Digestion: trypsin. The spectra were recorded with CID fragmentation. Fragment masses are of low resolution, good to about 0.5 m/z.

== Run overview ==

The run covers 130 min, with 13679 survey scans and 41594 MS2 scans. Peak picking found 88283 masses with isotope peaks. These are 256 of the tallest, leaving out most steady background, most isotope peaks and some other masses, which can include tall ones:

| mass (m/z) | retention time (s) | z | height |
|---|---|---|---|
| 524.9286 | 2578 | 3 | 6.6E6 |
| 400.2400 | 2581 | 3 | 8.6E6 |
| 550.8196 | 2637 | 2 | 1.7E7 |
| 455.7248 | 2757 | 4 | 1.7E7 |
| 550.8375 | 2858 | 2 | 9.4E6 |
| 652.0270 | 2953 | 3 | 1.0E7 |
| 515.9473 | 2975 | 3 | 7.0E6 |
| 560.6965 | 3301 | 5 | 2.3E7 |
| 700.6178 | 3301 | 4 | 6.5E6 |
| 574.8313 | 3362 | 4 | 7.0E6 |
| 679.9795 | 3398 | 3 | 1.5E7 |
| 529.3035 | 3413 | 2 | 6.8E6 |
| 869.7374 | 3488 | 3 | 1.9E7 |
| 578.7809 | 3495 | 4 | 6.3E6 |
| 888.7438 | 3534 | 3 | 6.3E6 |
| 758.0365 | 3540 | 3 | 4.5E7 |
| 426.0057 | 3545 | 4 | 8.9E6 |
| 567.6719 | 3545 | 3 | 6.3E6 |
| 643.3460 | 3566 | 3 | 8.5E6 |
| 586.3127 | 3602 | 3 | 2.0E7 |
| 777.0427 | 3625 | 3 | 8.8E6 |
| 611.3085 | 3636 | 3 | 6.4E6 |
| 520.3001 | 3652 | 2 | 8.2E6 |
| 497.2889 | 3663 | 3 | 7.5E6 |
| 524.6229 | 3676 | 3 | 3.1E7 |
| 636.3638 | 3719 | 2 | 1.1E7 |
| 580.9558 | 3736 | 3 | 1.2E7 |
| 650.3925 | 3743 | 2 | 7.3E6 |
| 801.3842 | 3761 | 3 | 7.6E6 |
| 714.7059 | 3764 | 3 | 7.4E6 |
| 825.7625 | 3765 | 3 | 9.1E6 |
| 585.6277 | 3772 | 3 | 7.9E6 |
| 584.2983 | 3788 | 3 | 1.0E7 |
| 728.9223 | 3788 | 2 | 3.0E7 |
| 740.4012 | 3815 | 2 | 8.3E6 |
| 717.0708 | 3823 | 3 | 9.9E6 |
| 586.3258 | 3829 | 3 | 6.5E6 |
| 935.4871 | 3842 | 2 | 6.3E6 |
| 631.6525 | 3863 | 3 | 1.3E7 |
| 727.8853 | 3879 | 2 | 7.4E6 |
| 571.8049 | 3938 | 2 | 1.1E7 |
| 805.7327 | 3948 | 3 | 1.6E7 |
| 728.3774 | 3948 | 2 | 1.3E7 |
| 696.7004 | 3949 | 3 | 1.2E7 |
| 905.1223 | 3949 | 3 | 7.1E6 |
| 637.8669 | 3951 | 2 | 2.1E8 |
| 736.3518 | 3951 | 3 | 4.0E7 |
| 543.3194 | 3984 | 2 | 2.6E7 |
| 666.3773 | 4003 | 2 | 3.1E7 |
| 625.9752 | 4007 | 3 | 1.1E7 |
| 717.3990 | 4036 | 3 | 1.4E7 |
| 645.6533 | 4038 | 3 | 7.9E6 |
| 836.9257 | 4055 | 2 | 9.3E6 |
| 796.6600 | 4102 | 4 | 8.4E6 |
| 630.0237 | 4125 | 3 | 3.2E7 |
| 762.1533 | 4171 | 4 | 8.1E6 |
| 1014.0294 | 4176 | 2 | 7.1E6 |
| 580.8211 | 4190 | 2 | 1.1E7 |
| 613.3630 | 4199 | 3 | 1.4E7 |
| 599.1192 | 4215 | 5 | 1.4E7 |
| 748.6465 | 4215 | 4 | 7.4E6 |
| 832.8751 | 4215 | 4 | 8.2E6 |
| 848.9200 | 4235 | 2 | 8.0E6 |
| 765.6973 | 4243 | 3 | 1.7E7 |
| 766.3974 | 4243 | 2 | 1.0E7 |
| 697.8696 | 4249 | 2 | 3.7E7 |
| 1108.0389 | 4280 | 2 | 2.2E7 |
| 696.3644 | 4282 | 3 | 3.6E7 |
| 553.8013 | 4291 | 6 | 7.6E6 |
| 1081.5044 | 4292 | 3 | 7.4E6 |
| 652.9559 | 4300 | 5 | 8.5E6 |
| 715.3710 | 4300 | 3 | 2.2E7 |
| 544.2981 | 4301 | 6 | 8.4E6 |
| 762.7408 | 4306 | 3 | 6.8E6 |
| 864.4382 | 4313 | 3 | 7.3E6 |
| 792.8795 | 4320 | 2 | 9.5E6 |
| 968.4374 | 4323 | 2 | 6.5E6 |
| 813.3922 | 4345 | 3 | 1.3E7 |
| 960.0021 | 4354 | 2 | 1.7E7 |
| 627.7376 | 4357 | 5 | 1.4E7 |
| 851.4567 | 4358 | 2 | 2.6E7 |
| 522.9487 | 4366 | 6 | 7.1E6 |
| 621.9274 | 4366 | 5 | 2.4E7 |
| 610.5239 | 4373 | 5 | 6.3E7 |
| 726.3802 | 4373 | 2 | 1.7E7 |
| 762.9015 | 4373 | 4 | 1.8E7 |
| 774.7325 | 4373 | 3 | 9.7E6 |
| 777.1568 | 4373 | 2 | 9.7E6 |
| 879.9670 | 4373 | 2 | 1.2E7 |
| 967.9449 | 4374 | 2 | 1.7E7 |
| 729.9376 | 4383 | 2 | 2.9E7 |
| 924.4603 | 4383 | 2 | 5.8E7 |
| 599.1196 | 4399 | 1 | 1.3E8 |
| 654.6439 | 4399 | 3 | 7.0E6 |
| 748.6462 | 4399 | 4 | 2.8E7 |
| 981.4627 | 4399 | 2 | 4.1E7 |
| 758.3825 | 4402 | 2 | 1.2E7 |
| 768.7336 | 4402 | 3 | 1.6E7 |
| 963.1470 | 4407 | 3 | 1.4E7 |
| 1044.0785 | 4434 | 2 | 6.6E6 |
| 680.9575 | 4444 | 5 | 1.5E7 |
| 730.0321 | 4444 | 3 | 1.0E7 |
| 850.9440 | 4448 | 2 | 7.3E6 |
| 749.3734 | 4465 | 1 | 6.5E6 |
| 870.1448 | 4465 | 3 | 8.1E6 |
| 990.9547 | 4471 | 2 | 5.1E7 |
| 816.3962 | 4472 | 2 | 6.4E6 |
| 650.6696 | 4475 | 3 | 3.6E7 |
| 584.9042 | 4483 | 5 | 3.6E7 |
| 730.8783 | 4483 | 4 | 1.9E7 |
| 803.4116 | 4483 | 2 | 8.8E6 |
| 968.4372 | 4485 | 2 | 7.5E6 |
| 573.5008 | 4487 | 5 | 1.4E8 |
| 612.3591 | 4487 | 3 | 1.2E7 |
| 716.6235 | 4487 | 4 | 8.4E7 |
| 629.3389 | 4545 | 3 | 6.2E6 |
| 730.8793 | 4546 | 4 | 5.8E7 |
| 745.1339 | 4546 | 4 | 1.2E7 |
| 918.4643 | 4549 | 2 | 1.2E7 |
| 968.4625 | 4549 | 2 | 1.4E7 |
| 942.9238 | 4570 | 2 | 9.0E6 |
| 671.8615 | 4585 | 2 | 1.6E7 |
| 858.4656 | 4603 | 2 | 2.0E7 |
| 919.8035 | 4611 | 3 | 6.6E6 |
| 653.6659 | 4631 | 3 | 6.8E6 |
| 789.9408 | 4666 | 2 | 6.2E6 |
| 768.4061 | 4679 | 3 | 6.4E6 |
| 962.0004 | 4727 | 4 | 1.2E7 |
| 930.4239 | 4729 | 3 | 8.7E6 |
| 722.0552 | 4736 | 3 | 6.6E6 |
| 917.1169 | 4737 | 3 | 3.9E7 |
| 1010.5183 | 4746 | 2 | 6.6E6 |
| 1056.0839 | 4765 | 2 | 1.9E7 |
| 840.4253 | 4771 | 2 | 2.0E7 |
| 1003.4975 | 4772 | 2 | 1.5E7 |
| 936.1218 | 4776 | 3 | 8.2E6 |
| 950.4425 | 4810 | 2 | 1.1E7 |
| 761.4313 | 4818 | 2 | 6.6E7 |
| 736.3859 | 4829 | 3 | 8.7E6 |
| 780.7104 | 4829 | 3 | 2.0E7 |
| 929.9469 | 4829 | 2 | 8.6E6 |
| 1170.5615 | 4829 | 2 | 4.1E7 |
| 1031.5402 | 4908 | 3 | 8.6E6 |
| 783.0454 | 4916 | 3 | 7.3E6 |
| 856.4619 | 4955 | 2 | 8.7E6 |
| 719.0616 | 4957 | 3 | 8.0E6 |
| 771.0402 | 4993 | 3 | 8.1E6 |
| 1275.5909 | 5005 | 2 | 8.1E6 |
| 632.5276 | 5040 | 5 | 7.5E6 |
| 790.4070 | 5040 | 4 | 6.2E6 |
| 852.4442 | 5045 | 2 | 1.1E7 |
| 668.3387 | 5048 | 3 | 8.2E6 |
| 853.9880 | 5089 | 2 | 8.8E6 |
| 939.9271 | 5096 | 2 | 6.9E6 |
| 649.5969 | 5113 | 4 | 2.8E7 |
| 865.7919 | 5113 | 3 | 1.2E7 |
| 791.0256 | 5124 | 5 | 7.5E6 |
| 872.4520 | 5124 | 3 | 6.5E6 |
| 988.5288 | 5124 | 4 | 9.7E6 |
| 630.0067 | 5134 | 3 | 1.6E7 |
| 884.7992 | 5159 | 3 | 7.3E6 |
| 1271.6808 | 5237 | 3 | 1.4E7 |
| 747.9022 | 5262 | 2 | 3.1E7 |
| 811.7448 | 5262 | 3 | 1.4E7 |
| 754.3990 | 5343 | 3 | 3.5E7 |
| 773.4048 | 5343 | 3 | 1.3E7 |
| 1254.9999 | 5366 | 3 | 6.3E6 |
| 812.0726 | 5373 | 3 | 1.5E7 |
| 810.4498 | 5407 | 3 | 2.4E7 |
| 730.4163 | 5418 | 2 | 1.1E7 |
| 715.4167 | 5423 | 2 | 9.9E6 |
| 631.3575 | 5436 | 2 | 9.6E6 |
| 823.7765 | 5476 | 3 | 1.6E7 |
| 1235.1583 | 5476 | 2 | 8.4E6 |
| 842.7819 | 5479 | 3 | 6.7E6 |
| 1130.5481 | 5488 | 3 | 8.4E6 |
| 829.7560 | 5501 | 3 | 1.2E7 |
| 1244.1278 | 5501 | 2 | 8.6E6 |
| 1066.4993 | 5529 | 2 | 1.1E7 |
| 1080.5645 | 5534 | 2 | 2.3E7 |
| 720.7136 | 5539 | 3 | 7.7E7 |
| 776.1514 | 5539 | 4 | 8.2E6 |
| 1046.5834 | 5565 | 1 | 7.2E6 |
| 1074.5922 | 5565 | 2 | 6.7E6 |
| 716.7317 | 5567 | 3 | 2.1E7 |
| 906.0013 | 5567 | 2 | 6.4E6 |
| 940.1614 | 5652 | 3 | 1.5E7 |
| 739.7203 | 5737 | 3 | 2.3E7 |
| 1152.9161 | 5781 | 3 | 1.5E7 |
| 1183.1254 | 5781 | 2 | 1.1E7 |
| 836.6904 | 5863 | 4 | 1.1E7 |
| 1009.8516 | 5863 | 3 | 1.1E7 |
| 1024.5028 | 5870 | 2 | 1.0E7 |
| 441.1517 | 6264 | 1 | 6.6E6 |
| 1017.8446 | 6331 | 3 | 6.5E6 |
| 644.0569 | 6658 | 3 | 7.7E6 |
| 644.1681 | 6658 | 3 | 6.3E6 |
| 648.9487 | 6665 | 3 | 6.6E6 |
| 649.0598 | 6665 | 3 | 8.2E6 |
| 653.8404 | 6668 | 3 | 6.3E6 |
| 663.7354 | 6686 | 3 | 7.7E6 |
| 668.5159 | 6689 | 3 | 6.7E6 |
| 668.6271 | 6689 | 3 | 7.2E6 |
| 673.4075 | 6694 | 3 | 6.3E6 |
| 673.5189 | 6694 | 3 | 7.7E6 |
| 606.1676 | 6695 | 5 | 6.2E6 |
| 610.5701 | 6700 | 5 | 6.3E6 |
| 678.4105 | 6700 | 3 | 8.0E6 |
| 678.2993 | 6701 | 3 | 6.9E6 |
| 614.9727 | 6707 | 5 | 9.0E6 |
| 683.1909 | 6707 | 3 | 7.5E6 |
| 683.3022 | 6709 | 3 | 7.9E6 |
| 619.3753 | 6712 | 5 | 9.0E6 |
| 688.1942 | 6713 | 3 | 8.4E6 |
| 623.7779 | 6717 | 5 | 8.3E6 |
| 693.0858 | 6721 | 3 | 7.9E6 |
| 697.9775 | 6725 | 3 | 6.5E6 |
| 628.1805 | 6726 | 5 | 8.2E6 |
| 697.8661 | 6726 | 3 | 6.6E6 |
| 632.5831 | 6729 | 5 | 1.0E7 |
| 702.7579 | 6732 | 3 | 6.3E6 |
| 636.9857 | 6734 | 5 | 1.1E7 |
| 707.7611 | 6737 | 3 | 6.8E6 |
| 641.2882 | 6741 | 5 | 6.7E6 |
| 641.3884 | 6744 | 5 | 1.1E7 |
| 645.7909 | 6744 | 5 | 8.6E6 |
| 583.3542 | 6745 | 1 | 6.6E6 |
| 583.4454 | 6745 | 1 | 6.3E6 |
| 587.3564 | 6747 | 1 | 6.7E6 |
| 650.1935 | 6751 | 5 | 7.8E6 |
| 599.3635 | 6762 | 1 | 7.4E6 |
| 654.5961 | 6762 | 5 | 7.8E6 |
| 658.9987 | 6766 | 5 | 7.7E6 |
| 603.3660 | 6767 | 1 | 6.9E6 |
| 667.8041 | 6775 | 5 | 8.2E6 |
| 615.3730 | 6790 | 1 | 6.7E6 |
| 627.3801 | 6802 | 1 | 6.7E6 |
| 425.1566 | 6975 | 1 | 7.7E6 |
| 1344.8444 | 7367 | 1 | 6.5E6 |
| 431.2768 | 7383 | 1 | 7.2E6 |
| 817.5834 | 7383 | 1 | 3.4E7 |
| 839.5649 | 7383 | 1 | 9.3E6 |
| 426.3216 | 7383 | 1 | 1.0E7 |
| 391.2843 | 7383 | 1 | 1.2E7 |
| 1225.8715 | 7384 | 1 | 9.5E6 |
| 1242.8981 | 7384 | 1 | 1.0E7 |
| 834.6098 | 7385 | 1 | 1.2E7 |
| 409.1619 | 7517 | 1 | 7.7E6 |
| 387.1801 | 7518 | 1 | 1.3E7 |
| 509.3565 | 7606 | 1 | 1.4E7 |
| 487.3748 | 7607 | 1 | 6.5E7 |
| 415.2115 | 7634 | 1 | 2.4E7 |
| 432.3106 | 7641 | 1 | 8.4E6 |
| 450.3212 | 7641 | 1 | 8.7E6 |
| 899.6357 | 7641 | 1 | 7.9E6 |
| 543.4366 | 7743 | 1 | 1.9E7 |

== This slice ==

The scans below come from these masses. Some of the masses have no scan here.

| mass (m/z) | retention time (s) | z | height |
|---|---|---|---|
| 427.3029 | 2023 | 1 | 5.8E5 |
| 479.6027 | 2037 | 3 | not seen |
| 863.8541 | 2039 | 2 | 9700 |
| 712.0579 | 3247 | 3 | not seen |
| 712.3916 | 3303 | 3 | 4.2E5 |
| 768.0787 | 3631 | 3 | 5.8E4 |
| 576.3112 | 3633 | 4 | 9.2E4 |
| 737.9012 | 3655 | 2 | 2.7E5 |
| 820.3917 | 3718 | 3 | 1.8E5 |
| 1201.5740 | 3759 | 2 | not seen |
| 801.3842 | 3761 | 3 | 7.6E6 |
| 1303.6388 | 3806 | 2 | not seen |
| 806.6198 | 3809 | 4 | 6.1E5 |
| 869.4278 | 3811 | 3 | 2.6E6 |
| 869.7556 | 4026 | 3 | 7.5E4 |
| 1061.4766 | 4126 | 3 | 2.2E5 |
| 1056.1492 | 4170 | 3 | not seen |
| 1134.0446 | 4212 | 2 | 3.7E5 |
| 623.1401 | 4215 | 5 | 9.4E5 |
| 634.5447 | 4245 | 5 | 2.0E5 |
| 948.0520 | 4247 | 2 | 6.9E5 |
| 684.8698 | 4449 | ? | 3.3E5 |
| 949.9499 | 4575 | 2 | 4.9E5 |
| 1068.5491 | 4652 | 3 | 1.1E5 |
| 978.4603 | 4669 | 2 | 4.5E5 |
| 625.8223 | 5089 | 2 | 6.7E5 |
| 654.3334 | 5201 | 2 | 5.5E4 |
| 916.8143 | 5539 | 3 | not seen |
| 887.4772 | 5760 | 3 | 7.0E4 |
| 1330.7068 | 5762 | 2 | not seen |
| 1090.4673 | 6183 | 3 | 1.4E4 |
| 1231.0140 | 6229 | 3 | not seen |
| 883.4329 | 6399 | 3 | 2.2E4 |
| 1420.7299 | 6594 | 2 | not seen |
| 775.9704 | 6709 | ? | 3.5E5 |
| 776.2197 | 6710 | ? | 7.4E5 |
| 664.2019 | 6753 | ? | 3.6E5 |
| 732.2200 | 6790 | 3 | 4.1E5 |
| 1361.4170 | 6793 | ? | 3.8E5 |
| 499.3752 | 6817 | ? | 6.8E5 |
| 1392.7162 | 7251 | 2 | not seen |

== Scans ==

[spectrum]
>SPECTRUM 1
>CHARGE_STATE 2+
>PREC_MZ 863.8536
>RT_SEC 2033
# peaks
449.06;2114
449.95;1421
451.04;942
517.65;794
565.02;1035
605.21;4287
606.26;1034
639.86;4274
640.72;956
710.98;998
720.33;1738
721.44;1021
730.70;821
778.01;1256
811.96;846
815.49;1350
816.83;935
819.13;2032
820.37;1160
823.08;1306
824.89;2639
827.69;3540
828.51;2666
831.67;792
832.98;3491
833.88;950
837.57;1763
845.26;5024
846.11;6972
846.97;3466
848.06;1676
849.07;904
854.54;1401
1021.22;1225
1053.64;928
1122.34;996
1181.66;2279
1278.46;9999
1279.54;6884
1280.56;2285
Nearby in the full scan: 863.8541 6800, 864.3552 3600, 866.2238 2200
Top hit: C(+57.02)GAC(+57.02)PPGYSGN(+0.98)GIQC(+57.02)K
How sure: 70%
Also possible: none in contention
Ions assigned: y12 = 1278.46 | y12 isotope = 1279.54 | b8-H2O = 845.26 | y5 = 605.21 | y12++ = 639.86 | b4 = 449.06 | y6 = 720.33 | y5 isotope = 606.26 | y6 isotope = 721.44 | b11 = 1122.34

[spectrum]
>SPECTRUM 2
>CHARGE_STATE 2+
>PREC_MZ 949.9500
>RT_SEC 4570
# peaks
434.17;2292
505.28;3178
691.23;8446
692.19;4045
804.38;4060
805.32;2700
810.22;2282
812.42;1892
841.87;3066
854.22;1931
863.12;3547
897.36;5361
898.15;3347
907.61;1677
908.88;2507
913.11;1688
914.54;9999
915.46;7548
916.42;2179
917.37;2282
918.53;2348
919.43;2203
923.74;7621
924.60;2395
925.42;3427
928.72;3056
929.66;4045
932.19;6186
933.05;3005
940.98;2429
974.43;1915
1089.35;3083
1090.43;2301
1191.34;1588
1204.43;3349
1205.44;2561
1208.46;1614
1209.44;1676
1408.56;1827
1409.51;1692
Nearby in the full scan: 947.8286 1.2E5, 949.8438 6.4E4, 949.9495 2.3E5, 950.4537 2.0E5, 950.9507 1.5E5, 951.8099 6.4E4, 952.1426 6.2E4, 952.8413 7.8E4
Top hit: SSTTNGFDDGIIWATWK
How sure: 99%
Also possible: none in contention
Ions assigned: y5 = 691.23 | y6 = 804.38 | y5 isotope = 692.19 | y15++ = 863.12 | b9 = 925.42 | y10 = 1204.43 | y4 = 505.28 | y9 = 1089.35 | y6 isotope = 805.32 | y10 isotope = 1205.44 | precursor-H2O++ = 940.98 | y9 isotope = 1090.43 | y3 = 434.17 | b8 = 810.22 | y7 = 917.37 | y8 = 974.43 | y14++ = 812.42 | y12 = 1408.56 | y12 isotope = 1409.51 | b12 = 1208.46 | b12-NH3 = 1191.34

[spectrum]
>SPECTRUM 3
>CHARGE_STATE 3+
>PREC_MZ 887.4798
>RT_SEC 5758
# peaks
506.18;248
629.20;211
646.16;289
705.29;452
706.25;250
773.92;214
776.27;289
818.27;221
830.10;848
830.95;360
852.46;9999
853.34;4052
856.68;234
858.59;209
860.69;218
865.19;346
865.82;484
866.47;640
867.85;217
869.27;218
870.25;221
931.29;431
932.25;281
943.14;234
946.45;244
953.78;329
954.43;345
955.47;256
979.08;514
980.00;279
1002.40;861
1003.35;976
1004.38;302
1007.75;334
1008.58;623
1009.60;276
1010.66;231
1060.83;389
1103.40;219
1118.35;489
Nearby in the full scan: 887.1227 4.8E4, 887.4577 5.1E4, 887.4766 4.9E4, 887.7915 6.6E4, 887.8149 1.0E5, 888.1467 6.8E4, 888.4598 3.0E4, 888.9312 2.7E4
Top hit: (+57.02)-LAYVAAGDLAPINAFIGGLAAQEVMK
How sure: 35%
Also possible: none in contention
Ions assigned: y10 = 1003.35 | b10 = 1002.40 | y16++ = 830.10 | y6 = 705.29 | b9 = 931.29 | y10 isotope = 1004.38 | b6 = 646.16 | y7 = 776.27 | b9 isotope = 932.25 | y6 isotope = 706.25 | y4 = 506.18 | y9 = 946.45 | b8 = 818.27

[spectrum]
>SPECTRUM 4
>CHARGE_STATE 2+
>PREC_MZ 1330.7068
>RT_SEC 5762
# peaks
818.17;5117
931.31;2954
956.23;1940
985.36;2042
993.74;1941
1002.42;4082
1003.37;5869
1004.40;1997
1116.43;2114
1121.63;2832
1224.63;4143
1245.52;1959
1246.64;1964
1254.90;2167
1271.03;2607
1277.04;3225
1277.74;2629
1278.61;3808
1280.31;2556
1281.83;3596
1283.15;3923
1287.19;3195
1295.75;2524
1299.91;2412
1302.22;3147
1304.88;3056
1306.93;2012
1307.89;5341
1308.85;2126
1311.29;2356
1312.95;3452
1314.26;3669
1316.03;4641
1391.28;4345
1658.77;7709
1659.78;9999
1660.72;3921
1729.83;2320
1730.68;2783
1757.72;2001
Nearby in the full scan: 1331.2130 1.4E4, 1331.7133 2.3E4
Top hit: (+57.02)-LAYVAAGDLAPINAFIGGLAAQEVMK
How sure: 35%
Also possible: none in contention
Ions assigned: y16 = 1658.77 | y10 = 1003.37 | b8 = 818.17 | b10 = 1002.42 | b9 = 931.31 | y17 isotope = 1730.68 | y17 = 1729.83 | y11 = 1116.43 | y10-H2O or b10-NH3 = 985.36 | y10 isotope = 1004.40 | y12-H2O or y25++ = 1245.52

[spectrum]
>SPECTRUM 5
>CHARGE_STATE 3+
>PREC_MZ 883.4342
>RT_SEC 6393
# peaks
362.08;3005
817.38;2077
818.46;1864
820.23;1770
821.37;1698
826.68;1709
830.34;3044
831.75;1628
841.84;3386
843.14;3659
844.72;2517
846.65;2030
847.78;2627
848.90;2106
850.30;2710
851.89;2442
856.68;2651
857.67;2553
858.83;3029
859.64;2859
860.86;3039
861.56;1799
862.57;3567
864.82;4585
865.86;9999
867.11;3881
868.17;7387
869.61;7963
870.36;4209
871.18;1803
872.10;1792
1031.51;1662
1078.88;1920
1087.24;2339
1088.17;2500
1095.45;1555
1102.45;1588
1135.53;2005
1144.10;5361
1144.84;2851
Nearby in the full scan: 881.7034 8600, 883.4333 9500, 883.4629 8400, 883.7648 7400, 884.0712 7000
Top hit: QPNSLDFATQWLEEATNDLLSQK
How sure: 60%
Also possible: none in contention
Ions assigned: b15++ = 865.86 | b20++ = 1144.10 | b14++ = 830.34 | y3 = 362.08 | y7 = 817.38 | b10 = 1102.45

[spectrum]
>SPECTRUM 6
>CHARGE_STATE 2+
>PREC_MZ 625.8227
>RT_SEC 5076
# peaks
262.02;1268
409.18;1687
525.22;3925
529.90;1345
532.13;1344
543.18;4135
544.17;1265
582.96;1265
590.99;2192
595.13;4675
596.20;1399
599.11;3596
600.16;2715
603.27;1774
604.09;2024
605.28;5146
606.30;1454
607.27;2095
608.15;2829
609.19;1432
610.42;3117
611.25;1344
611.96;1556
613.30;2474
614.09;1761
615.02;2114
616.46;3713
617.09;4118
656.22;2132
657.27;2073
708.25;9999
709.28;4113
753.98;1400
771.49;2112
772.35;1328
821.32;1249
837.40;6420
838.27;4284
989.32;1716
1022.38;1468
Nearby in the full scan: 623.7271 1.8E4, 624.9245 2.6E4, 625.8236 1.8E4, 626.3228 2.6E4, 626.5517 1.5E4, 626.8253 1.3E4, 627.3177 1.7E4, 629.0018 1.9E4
Top hit: DLNSLIDAFSR
How sure: 99%
Also possible: none in contention
Ions assigned: y6 = 708.25 | y5 = 595.13 | b5 = 543.18 | precursor-H2O++ = 617.09 | y6 isotope = 709.28 | b5-H2O = 525.22 | b6 = 656.22 | b9 = 989.32 | y3 = 409.18 | y9 = 1022.38 | y5 isotope = 596.20 | y2 = 262.02 | b5 isotope = 544.17 | y7 = 821.32

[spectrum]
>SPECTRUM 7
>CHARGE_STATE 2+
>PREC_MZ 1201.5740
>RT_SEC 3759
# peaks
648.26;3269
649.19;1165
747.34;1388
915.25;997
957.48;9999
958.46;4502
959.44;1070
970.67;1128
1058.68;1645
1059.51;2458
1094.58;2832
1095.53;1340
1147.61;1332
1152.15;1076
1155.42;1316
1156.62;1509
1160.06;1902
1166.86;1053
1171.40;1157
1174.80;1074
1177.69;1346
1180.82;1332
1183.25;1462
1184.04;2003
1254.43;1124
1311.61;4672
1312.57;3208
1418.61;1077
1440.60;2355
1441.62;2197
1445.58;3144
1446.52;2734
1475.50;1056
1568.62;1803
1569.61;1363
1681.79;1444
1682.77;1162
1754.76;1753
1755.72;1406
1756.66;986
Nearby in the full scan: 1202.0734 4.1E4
Top hit: VWC(+57.02)QFLQEGC(+57.02)HPLVTSAVDR
How sure: 99%
Also possible: none in contention
Ions assigned: y9 = 957.48 | y12 = 1311.61 | y9 isotope = 958.46 | y6 = 648.26 | y12 isotope = 1312.57 | b11 = 1445.58 | y10 = 1094.58 | b11 isotope = 1446.52 | y13 = 1440.60 | y13 isotope = 1441.62 | y14 = 1568.62 | b14 = 1754.76 | y15 = 1681.79 | b14 isotope = 1755.72 | y7 = 747.34 | y14 isotope = 1569.61 | y10 isotope = 1095.53 | y6 isotope = 649.19 | y15 isotope = 1682.77 | y11 = 1254.43 | y19++ = 1152.15 | y16++ = 915.25

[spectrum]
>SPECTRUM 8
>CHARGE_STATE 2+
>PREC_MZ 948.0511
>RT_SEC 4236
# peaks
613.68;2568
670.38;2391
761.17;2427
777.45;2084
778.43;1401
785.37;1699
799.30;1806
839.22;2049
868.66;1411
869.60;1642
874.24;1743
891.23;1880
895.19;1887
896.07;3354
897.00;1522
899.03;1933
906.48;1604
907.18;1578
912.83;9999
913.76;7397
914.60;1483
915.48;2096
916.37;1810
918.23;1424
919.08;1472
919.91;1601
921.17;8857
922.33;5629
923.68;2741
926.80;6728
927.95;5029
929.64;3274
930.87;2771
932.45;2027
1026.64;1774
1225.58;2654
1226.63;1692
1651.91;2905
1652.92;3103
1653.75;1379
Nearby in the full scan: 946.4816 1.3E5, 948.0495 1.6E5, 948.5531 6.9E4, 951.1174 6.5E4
Top hit: (+57.02)-LQILSLRDNDLISLPK
How sure: 20%
Also possible: LQILSLRD(+57.02)NDLISLPK 5%
The fragments leave the site open.
Ions assigned (first sequence): b14 isotope = 1652.92 | b14 = 1651.91 | b10 = 1225.58 | y6 = 670.38 | y14++ = 799.30 | y7 = 785.37 | b10 isotope = 1226.63

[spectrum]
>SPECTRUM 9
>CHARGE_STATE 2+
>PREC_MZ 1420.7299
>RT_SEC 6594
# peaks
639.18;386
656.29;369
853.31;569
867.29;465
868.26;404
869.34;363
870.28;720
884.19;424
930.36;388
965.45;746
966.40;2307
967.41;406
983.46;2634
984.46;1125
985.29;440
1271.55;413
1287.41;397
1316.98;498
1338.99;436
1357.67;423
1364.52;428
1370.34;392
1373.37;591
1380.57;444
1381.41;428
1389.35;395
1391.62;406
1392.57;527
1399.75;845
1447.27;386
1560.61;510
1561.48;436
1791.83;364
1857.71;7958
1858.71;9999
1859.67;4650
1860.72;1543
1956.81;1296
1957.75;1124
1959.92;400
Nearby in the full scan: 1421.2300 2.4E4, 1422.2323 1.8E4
Top hit: NLSDLIDLVPSLC(+57.02)ED(+57.02)LLSSVDQPLK
How sure: 20%
Also possible: NLSDLIDLVPSLC(+57.02)EDLLSSVD(+57.02)QPLK 10%
The fragments leave the site open.
Ions assigned (first sequence): y16 isotope = 1858.71 | y16 = 1857.71 | b9 = 983.46 | b9-NH3 = 966.40 | y17 = 1956.81 | b9 isotope = 984.46 | y17 isotope = 1957.75 | b9-H2O = 965.45 | y13 = 1560.61 | b8-NH3 = 867.29 | y13 isotope = 1561.48 | b8 = 884.19 | y11 = 1271.55 | b9-NH3 isotope = 967.41 | b6-NH3 = 639.18 | b6 = 656.29

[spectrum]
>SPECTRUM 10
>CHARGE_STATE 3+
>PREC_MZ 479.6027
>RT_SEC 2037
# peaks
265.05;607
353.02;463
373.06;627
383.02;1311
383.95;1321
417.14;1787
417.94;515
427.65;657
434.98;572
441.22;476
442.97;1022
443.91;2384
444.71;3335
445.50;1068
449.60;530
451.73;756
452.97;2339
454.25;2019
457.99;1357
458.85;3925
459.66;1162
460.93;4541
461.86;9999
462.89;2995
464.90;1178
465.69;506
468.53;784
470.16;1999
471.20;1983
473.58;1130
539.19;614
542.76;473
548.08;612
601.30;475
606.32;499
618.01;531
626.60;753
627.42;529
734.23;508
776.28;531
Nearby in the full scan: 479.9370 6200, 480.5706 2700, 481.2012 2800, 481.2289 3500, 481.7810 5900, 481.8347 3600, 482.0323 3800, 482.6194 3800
Top hit: unidentified

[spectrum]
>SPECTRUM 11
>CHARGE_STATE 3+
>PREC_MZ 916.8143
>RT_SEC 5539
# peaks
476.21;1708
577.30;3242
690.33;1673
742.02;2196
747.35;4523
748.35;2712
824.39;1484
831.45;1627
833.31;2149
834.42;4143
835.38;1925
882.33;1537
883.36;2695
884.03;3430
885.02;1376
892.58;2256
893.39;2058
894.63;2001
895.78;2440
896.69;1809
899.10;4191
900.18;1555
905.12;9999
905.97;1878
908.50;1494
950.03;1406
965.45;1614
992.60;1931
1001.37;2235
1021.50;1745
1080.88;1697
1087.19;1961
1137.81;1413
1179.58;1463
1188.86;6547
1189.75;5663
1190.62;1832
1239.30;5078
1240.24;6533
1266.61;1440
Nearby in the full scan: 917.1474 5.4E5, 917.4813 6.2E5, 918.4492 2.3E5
Top hit: (+57.02)-LTTPTYGDLNHLVSLTMSGITTSLR
How sure: 35%
Also possible: none in contention
Ions assigned: y22++ = 1188.86 | y23++ = 1239.30 | y7 = 747.35 | y8 = 834.42 | y5 = 577.30 | y7 isotope = 748.35 | b16-H2O++ = 883.36 | b16++ = 892.58 | b18++ or b9-H2O = 1001.37 | b13++ = 742.02 | b18-H2O++ = 992.60 | y8 isotope = 835.38 | y4 = 476.21 | y6 = 690.33 | y9 = 965.45 | y11 = 1179.58 | y12 = 1266.61

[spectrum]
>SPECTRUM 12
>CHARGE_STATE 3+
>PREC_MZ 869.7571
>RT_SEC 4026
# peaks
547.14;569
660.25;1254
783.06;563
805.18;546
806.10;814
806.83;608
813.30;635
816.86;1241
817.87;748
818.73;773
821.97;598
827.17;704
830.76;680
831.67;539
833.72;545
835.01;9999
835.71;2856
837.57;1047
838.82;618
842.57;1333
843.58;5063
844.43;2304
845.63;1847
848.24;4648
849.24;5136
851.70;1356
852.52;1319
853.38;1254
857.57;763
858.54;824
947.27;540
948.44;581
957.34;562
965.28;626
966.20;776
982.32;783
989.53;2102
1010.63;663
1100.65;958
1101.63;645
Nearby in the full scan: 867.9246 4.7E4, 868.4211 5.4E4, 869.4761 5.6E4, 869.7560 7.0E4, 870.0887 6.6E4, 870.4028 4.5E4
Top hit: QAQVKENENVIN(+0.98)EYSSILEDQR
How sure: 15%
Also possible: QAQVKEN(+0.98)ENVINEYSSILEDQR 10%; QAQVKENEN(+0.98)VINEYSSILEDQR 10%; QAQ(+0.98)VKENENVINEYSSILEDQR 5%
The fragments leave the site open.
Ions assigned (first sequence): y7-H2O = 842.57 | y5 = 660.25 | y4 = 547.14

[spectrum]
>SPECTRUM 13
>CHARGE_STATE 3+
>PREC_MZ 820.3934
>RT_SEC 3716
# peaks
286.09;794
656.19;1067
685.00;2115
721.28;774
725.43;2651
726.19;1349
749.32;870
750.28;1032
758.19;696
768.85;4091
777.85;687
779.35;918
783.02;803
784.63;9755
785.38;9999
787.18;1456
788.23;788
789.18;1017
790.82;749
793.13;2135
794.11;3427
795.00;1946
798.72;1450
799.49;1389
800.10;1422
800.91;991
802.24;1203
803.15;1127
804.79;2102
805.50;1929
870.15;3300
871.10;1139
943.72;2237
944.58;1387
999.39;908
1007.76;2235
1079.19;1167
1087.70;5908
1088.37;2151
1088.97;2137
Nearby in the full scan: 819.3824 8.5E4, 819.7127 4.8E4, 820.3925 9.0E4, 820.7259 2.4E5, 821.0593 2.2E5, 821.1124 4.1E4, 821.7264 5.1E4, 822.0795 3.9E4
Top hit: VWC(+57.02)QFLQEGC(+57.02)HPLVTSAVD(+57.02)R
How sure: 20%
Also possible: VWC(+57.02)QFLQEGC(+57.02)H(+57.02)PLVTSAVDR 10%
The fragments leave the site open.
Ions assigned (first sequence): y18++ = 1087.70 | y15++ = 870.15 | y18+++ = 725.43 | y16++ = 943.72 | y17++ or b17++ = 1007.76 | y12++ = 685.00 | y11++ = 656.19 | y13++ = 749.32 | b2 = 286.09 | b5 = 721.28

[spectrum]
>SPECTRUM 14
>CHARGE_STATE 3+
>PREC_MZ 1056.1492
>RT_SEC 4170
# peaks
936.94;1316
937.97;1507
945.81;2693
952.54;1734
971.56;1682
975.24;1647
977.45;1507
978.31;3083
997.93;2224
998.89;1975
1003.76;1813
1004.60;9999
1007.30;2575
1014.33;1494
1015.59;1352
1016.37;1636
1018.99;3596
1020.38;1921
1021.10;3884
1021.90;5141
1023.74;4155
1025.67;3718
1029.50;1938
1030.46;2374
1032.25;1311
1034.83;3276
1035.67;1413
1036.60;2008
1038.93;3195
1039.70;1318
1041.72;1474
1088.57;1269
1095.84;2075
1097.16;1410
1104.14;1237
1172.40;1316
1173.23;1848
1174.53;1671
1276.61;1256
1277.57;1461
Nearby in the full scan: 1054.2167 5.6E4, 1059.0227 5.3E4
Top hit: MDC(+57.02)QEC(+57.02)PEGYRVTYTPMAPGSYLISIK
How sure: 60%
Also possible: none in contention
Ions assigned: b15++ = 945.81 | y18++ or y10-H2O = 1030.46 | y9 = 977.45 | y21++ or b20++ = 1172.40 | y12 = 1276.61

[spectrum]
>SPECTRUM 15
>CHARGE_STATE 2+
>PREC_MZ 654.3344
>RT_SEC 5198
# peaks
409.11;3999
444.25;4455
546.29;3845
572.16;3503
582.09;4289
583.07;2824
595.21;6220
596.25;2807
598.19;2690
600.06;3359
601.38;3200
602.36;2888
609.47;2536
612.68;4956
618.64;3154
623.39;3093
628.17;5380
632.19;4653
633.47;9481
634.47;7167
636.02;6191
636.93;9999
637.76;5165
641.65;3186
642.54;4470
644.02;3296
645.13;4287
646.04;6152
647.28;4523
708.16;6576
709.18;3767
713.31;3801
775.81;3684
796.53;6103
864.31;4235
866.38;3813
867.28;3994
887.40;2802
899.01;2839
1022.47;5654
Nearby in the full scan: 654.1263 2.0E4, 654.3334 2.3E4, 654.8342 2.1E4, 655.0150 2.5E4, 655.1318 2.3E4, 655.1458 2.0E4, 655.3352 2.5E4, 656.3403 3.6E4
Top hit: (+57.02)-DLNSLIDAFSR
How sure: 20%
Also possible: D(+57.02)LNSLIDAFSR 5%
The fragments leave the site open.
Ions assigned (first sequence): y6 = 708.16 | y5 = 595.21 | y9 = 1022.47 | precursor-H2O++ = 645.13 | y3 = 409.11 | b6 = 713.31 | y6 isotope = 709.18 | y5 isotope = 596.25

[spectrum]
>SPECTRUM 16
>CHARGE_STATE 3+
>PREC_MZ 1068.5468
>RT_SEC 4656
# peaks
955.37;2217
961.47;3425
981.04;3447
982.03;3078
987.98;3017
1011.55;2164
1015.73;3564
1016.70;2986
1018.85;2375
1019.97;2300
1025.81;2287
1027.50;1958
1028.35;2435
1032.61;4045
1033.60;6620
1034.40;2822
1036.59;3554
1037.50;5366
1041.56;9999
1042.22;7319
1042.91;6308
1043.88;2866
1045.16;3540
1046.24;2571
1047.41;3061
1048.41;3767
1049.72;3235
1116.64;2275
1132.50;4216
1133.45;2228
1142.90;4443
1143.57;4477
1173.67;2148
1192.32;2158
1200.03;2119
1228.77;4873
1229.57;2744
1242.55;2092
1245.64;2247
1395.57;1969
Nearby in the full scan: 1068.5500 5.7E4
Top hit: EKNPLLYLTGIQTDQAGDISC(+57.02)TAEINPLK isolated at M+1
How sure: 35%
Also possible: EKN(+0.98)PLLYLTGIQTDQAGDISC(+57.02)TAEINPLK 10%; EKNPLLYLTGIQTDQ(+0.98)AGDISC(+57.02)TAEINPLK 5%
Ions assigned (first sequence): y19++ = 1037.50 | y10 = 1132.50 | y18++ = 981.04 | y21++ = 1116.64 | y11 or b23++ = 1245.64 | y10 isotope = 1133.45 | b11 = 1242.55

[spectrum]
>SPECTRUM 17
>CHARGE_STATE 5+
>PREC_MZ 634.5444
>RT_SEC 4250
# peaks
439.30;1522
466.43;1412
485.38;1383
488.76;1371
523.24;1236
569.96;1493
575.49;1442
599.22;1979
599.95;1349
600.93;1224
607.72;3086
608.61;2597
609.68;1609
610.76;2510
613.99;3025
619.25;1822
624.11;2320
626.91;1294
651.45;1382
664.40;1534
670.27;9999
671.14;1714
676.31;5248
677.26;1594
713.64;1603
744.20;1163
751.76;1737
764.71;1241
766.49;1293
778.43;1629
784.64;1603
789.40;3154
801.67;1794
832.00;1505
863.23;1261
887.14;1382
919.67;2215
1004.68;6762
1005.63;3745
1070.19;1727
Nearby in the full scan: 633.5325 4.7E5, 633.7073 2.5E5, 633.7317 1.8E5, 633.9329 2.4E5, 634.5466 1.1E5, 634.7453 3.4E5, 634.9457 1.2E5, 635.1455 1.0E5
Top hit: (+57.02)-SRPHENVVVSPHGIASILGMLQLGADGKTK
How sure: 60%
Also possible: SRPH(+57.02)ENVVVSPHGIASILGMLQLGADGKTK 10%
The fragments leave the site open.
Ions assigned (first sequence): b19+++ = 670.27 | b19++ = 1004.68 | y7 = 676.31 | y8 = 789.40 | b17++ = 919.67 | y6 = 619.25 | b20++ = 1070.19 | b6 = 778.43 | y7 isotope = 677.26 | b5 = 664.40 | b7++ = 439.30 | b23+++ = 832.00 | y18++ = 887.14 | b8++ = 488.76 | y15++ = 766.49 | b16++ = 863.23

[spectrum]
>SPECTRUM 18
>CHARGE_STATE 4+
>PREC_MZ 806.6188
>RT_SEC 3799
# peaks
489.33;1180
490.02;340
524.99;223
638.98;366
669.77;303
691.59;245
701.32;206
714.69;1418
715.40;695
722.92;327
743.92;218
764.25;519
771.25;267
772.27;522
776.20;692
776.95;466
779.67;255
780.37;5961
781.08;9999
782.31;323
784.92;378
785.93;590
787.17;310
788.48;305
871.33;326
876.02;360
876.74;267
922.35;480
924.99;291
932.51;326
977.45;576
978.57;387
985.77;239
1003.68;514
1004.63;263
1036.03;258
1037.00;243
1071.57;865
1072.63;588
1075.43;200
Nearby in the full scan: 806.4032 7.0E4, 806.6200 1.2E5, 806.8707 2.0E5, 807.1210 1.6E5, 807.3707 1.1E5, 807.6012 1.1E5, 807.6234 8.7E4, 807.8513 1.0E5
Top hit: (+57.02)-MDC(+57.02)QEC(+57.02)PEGYRVTYTPMAPGSYLISIK
How sure: 25%
Also possible: none in contention
Ions assigned: y9++ = 489.33 | y9 = 977.45 | y9 isotope = 978.57

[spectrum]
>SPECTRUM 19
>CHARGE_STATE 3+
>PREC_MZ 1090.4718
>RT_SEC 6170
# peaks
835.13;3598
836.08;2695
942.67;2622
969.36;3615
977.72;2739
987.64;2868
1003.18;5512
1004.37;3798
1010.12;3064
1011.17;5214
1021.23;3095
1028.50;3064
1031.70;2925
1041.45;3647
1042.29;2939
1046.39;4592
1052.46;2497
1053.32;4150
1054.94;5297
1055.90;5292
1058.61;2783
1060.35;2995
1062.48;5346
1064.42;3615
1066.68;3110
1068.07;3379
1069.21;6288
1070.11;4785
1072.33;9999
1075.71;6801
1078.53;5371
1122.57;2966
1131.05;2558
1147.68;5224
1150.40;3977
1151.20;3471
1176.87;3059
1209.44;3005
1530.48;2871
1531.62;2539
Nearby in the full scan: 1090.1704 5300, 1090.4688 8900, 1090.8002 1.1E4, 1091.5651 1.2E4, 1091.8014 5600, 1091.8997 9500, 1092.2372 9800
Top hit: AVNSLGEATC(+57.02)TAELIVETMEEGEGEEGGEEE
How sure: 60%
Also possible: none in contention
Ions assigned: b10 = 1003.18 | y11 = 1150.40 | b10 isotope = 1004.37 | y8 = 835.13 | y11 isotope = 1151.20 | y10 = 1021.23 | b20++ = 1060.35 | b15 = 1530.48 | b15 isotope = 1531.62

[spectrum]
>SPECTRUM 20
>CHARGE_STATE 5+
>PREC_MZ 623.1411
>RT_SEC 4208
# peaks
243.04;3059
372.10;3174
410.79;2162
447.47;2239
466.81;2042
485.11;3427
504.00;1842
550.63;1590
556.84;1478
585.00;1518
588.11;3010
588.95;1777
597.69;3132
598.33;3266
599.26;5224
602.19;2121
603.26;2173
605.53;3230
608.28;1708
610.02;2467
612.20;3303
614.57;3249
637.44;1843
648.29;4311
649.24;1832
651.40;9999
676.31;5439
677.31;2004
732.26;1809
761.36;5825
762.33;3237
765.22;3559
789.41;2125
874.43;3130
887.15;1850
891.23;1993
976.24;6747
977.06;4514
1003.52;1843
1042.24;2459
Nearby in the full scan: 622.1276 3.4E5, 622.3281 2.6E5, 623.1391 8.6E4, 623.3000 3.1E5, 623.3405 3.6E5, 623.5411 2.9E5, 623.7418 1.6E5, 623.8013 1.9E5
Top hit: SRPHENVVVSPHGIASILGMLQLGADGKTK
How sure: 90%
Also possible: none in contention
Ions assigned: b19+++ = 651.40 | b19++ = 976.24 | y7 = 676.31 | y12++ = 610.02 | b7++ = 410.79 | y8 = 789.41 | b11++ or y6-NH3 = 602.19 | y7 isotope = 677.31 | b17++ = 891.23 | y18++ = 887.15 | y19+++ = 637.44 | b16+++ = 556.84

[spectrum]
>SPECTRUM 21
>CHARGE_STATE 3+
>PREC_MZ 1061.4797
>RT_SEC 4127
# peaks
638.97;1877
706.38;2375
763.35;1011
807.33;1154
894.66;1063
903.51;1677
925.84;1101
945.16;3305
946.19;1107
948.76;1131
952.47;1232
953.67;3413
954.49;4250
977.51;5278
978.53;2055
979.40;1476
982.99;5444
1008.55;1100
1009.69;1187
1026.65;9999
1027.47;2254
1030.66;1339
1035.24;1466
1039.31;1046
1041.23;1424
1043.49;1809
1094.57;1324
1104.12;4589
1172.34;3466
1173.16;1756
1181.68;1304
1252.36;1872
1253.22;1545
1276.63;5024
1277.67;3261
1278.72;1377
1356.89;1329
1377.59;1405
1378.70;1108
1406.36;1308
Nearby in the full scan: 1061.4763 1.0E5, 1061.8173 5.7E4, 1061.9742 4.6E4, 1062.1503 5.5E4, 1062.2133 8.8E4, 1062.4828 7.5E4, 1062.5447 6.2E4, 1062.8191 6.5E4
Top hit: M(+15.99)DC(+57.02)QEC(+57.02)PEGYRVTYTPMAPGSYLISIK
How sure: 90%
Also possible: none in contention
Ions assigned: y9 = 977.51 | y12 = 1276.63 | y21++ = 1172.34 | b15++ = 953.67 | y12 isotope = 1277.67 | y9 isotope = 978.53 | y12++ = 638.97 | y22++ = 1252.36 | b14++ = 903.51 | y13 = 1377.59 | y18++ = 1030.66 | b18-H2O++ = 1094.57 | y13 isotope = 1378.70

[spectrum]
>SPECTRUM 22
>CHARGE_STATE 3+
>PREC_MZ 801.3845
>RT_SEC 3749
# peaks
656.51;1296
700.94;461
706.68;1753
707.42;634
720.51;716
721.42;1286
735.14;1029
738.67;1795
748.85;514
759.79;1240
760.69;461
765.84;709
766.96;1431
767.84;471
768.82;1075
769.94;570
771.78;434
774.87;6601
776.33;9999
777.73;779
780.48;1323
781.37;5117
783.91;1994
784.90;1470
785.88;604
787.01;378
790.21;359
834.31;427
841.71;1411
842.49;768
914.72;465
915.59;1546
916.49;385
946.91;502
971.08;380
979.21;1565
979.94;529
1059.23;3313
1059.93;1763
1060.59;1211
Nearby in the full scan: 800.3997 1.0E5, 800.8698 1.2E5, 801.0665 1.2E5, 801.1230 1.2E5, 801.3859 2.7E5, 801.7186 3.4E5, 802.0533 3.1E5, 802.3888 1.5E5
Top hit: VWC(+57.02)QFLQEGC(+57.02)HPLVTSAVDR
How sure: 90%
Also possible: none in contention
Ions assigned: y18++ = 1059.23 | y18+++ = 706.68 | y17++ = 979.21 | y15++ = 841.71 | y12++ = 656.51 | b6 = 834.31

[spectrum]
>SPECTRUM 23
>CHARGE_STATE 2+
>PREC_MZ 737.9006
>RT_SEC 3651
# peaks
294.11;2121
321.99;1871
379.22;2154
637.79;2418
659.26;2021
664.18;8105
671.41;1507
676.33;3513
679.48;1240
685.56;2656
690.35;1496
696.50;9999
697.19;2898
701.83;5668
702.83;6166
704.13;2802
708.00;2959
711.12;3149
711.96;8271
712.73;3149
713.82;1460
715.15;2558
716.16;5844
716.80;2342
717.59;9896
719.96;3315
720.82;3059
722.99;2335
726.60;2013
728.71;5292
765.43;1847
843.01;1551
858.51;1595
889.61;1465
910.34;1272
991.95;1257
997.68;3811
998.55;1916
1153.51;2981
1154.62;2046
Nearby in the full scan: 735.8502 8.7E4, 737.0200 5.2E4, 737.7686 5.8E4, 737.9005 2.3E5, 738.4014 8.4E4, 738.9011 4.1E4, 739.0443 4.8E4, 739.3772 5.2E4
Top hit: (+57.02)-TYGVSFFLVKEK
How sure: 75%
Also possible: none in contention
Ions assigned: precursor-H2O++ = 728.71 | y8 = 997.68 | y10 = 1153.51 | b3 = 379.22 | a2 = 294.11 | y10 isotope = 1154.62 | y11++ = 659.26 | y8 isotope = 998.55 | b2 = 321.99

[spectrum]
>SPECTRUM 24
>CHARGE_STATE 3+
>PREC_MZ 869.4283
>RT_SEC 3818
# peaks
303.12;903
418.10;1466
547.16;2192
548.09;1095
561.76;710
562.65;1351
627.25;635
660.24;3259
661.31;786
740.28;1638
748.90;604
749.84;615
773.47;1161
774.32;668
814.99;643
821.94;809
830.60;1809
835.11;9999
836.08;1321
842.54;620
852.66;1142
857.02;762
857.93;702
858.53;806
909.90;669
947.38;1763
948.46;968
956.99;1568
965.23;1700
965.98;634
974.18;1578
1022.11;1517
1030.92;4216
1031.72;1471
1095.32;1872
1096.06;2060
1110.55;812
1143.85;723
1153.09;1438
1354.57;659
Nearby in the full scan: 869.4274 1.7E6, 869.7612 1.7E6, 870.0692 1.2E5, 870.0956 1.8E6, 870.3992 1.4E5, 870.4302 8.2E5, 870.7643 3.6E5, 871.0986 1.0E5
Top hit: QAQVKENENVINEYSSILEDQR
How sure: 90%
Also possible: none in contention
Ions assigned: b18++ = 1030.92 | y5 = 660.24 | y4 = 547.16 | b19++ = 1095.32 | b14++ = 830.60 | y8 = 947.38 | b13-NH3++ or b13-H2O++ = 740.28 | b17++ = 974.18 | y3 = 418.10 | y6 = 773.47 | y8 isotope = 948.46 | y2 = 303.12 | y9 = 1110.55 | y5 isotope = 661.31 | b11++ = 627.25 | b13++ = 748.90

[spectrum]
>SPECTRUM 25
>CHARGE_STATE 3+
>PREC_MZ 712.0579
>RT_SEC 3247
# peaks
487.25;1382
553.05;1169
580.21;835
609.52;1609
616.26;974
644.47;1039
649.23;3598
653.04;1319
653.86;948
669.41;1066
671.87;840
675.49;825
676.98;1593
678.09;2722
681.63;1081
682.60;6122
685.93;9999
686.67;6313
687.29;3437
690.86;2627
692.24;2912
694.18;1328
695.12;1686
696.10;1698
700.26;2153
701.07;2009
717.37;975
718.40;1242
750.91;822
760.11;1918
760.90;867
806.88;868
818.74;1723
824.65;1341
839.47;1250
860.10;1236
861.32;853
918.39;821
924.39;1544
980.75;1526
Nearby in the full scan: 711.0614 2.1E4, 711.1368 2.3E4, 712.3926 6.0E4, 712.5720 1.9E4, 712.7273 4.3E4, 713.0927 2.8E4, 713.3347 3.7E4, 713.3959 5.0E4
Top hit: ILEAHQNVAQLSLTEAQLR
How sure: 99%
Also possible: none in contention
Ions assigned: b6 = 692.24 | b14++ = 760.11 | b11++ = 609.52 | b18++ = 980.75 | y4 = 487.25 | b15++ = 824.65 | b12++ = 653.04 | b16++ = 860.10 | b10++ = 553.05 | y6 = 717.37 | y5 = 616.26 | y10++ = 580.21

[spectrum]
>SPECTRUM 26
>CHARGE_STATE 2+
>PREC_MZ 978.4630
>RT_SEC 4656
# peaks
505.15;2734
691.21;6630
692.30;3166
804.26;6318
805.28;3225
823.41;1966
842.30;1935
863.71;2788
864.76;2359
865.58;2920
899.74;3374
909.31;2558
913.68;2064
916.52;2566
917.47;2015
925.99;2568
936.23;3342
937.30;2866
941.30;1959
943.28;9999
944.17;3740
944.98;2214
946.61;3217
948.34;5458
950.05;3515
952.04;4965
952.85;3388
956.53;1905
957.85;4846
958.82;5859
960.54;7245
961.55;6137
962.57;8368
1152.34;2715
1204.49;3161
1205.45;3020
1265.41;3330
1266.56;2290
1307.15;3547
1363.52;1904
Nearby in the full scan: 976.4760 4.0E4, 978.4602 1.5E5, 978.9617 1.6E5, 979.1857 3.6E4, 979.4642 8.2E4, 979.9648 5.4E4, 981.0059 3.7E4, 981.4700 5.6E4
Top hit: (+57.02)-SSTTNGFDDGIIWATWK
How sure: 35%
Also possible: none in contention
Ions assigned: y5 = 691.21 | y6 = 804.26 | b12 = 1265.41 | y6 isotope = 805.28 | y5 isotope = 692.30 | y10 = 1204.49 | y10 isotope = 1205.45 | y4 = 505.15 | b11 = 1152.34 | b12 isotope = 1266.56 | y8-H2O = 956.53

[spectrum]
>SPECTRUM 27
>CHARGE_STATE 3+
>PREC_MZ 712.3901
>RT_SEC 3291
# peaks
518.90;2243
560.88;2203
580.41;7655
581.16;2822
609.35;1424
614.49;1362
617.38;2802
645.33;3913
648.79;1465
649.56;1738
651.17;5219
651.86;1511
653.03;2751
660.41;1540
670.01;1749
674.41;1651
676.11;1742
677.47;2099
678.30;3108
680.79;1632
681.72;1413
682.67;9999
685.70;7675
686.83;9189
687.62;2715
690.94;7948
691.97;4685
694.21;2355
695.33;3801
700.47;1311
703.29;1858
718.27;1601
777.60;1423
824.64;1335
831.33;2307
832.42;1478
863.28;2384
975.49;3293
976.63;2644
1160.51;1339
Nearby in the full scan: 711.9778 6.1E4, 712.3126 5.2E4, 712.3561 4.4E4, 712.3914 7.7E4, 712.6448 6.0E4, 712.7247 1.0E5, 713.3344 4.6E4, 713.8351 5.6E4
Top hit: ILEAHQNVAQLSLTEAQ(+0.98)LR
How sure: 30%
Also possible: none in contention
Ions assigned: y10++ = 580.41 | y5 = 617.38 | b12++ = 653.03 | y7 = 831.33 | b6-H2O = 674.41 | y6 = 718.27 | y7 isotope = 832.42 | b11++ = 609.35 | b15++ = 824.64 | b13-H2O++ or y6-H2O = 700.47

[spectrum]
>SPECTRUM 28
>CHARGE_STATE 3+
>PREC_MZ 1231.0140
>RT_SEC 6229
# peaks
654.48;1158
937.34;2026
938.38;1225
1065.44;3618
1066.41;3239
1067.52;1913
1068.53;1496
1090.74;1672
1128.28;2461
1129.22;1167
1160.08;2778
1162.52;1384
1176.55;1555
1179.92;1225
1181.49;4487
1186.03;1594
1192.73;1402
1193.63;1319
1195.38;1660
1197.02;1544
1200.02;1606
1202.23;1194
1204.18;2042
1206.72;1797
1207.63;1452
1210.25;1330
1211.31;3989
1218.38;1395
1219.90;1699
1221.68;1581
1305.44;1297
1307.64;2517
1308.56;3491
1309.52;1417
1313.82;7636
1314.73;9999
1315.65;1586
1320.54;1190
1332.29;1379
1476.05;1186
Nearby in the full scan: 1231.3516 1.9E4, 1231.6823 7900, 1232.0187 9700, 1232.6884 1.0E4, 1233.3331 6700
Top hit: (+57.02)-LLPMAIQIQPPNPSSPAPTLFLPSDPPLAWLLAK
How sure: 25%
Also possible: none in contention
Ions assigned: y25++ = 1313.82 | b9 = 1065.44 | y22++ = 1160.08 | y12 = 1307.64 | b8 = 937.34 | b22++ = 1192.73 | b10 = 1162.52 | b8 isotope = 938.38 | y12++ = 654.48

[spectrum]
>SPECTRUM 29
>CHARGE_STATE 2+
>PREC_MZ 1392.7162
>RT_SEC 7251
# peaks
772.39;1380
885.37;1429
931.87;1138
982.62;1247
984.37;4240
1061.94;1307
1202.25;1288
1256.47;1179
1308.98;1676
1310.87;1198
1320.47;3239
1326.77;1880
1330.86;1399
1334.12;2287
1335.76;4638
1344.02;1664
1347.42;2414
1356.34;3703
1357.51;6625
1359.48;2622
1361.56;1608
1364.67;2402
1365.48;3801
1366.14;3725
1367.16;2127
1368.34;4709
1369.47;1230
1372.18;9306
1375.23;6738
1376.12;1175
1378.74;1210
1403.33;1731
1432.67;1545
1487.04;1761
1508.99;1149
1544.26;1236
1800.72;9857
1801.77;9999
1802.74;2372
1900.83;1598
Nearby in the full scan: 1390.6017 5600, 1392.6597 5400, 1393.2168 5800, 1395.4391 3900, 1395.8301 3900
Top hit: C(+57.02)LAEPPRSPAPGPGSTARPPPPPAPGPR
How sure: 25%
Also possible: N(+0.98)LSDLIDLVPSLC(+57.02)EDLLSSVDQPLK 10%
The fragments do not clearly separate these candidates.
Ions assigned (first sequence): y9 = 885.37 | b13 = 1330.86 | y10 = 982.62 | y13 = 1310.87 | y26++ = 1256.47

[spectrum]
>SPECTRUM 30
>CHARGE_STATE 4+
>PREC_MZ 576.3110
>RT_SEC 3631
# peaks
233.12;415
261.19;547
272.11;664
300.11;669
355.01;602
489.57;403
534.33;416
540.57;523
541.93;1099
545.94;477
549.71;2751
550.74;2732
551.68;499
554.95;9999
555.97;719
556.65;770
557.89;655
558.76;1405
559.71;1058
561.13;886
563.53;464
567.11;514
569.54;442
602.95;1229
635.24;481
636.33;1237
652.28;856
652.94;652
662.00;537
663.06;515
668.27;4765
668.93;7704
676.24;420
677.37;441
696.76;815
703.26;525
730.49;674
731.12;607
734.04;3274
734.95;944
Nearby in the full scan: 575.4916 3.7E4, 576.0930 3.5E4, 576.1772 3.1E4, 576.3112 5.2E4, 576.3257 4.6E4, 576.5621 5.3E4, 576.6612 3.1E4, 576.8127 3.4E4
Top hit: IWPHVYSFLQTKVPETTQK
How sure: 90%
Also possible: none in contention
Ions assigned: y17+++ = 668.27 | b10++ or y16+++ = 636.33 | b2 = 300.11 | a2 = 272.11 | y6 = 703.26 | b4 = 534.33

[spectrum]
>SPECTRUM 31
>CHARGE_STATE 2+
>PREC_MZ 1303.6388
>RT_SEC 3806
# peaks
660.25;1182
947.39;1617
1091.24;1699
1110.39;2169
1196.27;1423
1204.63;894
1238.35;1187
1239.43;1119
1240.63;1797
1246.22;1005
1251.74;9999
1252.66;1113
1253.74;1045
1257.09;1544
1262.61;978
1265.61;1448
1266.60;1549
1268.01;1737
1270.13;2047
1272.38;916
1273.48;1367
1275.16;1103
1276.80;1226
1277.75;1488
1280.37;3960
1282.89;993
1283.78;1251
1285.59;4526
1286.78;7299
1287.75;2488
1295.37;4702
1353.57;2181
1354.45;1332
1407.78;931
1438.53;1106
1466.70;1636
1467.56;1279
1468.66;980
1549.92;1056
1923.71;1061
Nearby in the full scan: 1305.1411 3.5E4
The same neutral mass as scan 24, in a different charge state and at about the same time. Shared peaks include that scan's y5, y8 and y9.
Top hit: QAQVKENENVINEYSSILEDQR
How sure: 90%
Also possible: none in contention
Ions assigned: y11 = 1353.57 | y9 = 1110.39 | y12 = 1466.70 | y8 = 947.39 | y11 isotope = 1354.45 | y12 isotope = 1467.56 | y5 = 660.25

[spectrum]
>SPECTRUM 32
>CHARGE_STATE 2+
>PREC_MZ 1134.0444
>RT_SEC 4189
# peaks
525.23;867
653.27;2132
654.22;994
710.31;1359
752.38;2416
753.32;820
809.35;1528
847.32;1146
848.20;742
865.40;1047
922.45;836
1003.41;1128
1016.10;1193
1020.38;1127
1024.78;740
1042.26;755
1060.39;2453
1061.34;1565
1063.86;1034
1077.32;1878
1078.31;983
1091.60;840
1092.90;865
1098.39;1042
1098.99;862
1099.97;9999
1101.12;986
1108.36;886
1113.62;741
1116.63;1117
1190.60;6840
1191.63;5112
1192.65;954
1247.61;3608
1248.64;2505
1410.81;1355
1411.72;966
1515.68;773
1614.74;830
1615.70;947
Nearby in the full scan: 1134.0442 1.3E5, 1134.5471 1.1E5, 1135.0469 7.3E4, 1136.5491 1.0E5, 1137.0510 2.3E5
Top hit: unknown

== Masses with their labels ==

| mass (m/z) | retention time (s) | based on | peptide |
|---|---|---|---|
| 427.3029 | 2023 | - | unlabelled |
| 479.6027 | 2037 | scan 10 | unlabelled |
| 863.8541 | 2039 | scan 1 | C(+57.02)GAC(+57.02)PPGYSGN(+0.98)GIQC(+57.02)K (uncertain) |
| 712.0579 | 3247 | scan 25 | ILEAHQNVAQLSLTEAQLR |
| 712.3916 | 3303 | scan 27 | ILEAHQNVAQLSLTEAQ(+0.98)LR (only a guess) |
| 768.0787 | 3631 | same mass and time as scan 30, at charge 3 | IWPHVYSFLQTKVPETTQK |
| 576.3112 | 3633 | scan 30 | IWPHVYSFLQTKVPETTQK |
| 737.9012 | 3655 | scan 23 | (+57.02)-TYGVSFFLVKEK (uncertain) |
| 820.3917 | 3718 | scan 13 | VWC(+57.02)QFLQEGC(+57.02)HPLVTSAVD(+57.02)R (only a guess) |
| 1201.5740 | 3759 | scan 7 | VWC(+57.02)QFLQEGC(+57.02)HPLVTSAVDR |
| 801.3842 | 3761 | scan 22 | VWC(+57.02)QFLQEGC(+57.02)HPLVTSAVDR |
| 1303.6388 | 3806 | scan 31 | QAQVKENENVINEYSSILEDQR |
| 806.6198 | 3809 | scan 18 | (+57.02)-MDC(+57.02)QEC(+57.02)PEGYRVTYTPMAPGSYLISIK (only a guess) |
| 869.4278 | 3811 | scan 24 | QAQVKENENVINEYSSILEDQR |
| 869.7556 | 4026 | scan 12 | QAQVKENENVIN(+0.98)EYSSILEDQR (only a guess) |
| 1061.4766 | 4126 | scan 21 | M(+15.99)DC(+57.02)QEC(+57.02)PEGYRVTYTPMAPGSYLISIK |
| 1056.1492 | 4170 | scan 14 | MDC(+57.02)QEC(+57.02)PEGYRVTYTPMAPGSYLISIK (uncertain) |
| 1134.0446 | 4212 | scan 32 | unlabelled |
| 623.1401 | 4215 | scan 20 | SRPHENVVVSPHGIASILGMLQLGADGKTK |
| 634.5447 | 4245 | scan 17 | (+57.02)-SRPHENVVVSPHGIASILGMLQLGADGKTK (uncertain) |
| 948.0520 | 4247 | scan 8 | (+57.02)-LQILSLRDNDLISLPK (only a guess) |
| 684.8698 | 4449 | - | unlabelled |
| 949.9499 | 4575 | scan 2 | SSTTNGFDDGIIWATWK |
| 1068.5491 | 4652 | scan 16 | EKNPLLYLTGIQTDQAGDISC(+57.02)TAEINPLK isolated at M+1 (only a guess) |
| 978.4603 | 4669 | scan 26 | (+57.02)-SSTTNGFDDGIIWATWK (only a guess) |
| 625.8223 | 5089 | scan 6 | DLNSLIDAFSR |
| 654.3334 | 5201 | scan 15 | (+57.02)-DLNSLIDAFSR (only a guess) |
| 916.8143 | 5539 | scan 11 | (+57.02)-LTTPTYGDLNHLVSLTMSGITTSLR (only a guess) |
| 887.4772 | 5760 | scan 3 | (+57.02)-LAYVAAGDLAPINAFIGGLAAQEVMK (only a guess) |
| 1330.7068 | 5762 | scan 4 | (+57.02)-LAYVAAGDLAPINAFIGGLAAQEVMK (only a guess) |
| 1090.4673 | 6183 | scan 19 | AVNSLGEATC(+57.02)TAELIVETMEEGEGEEGGEEE (uncertain) |
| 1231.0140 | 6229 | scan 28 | (+57.02)-LLPMAIQIQPPNPSSPAPTLFLPSDPPLAWLLAK (only a guess) |
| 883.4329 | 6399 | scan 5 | QPNSLDFATQWLEEATNDLLSQK (uncertain) |
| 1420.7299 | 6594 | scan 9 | NLSDLIDLVPSLC(+57.02)ED(+57.02)LLSSVDQPLK (only a guess) |
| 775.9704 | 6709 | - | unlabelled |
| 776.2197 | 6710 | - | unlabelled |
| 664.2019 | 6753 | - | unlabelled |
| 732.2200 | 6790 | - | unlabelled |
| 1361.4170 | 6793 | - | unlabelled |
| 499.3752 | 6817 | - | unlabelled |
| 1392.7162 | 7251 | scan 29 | C(+57.02)LAEPPRSPAPGPGSTARPPPPPAPGPR (only a guess) |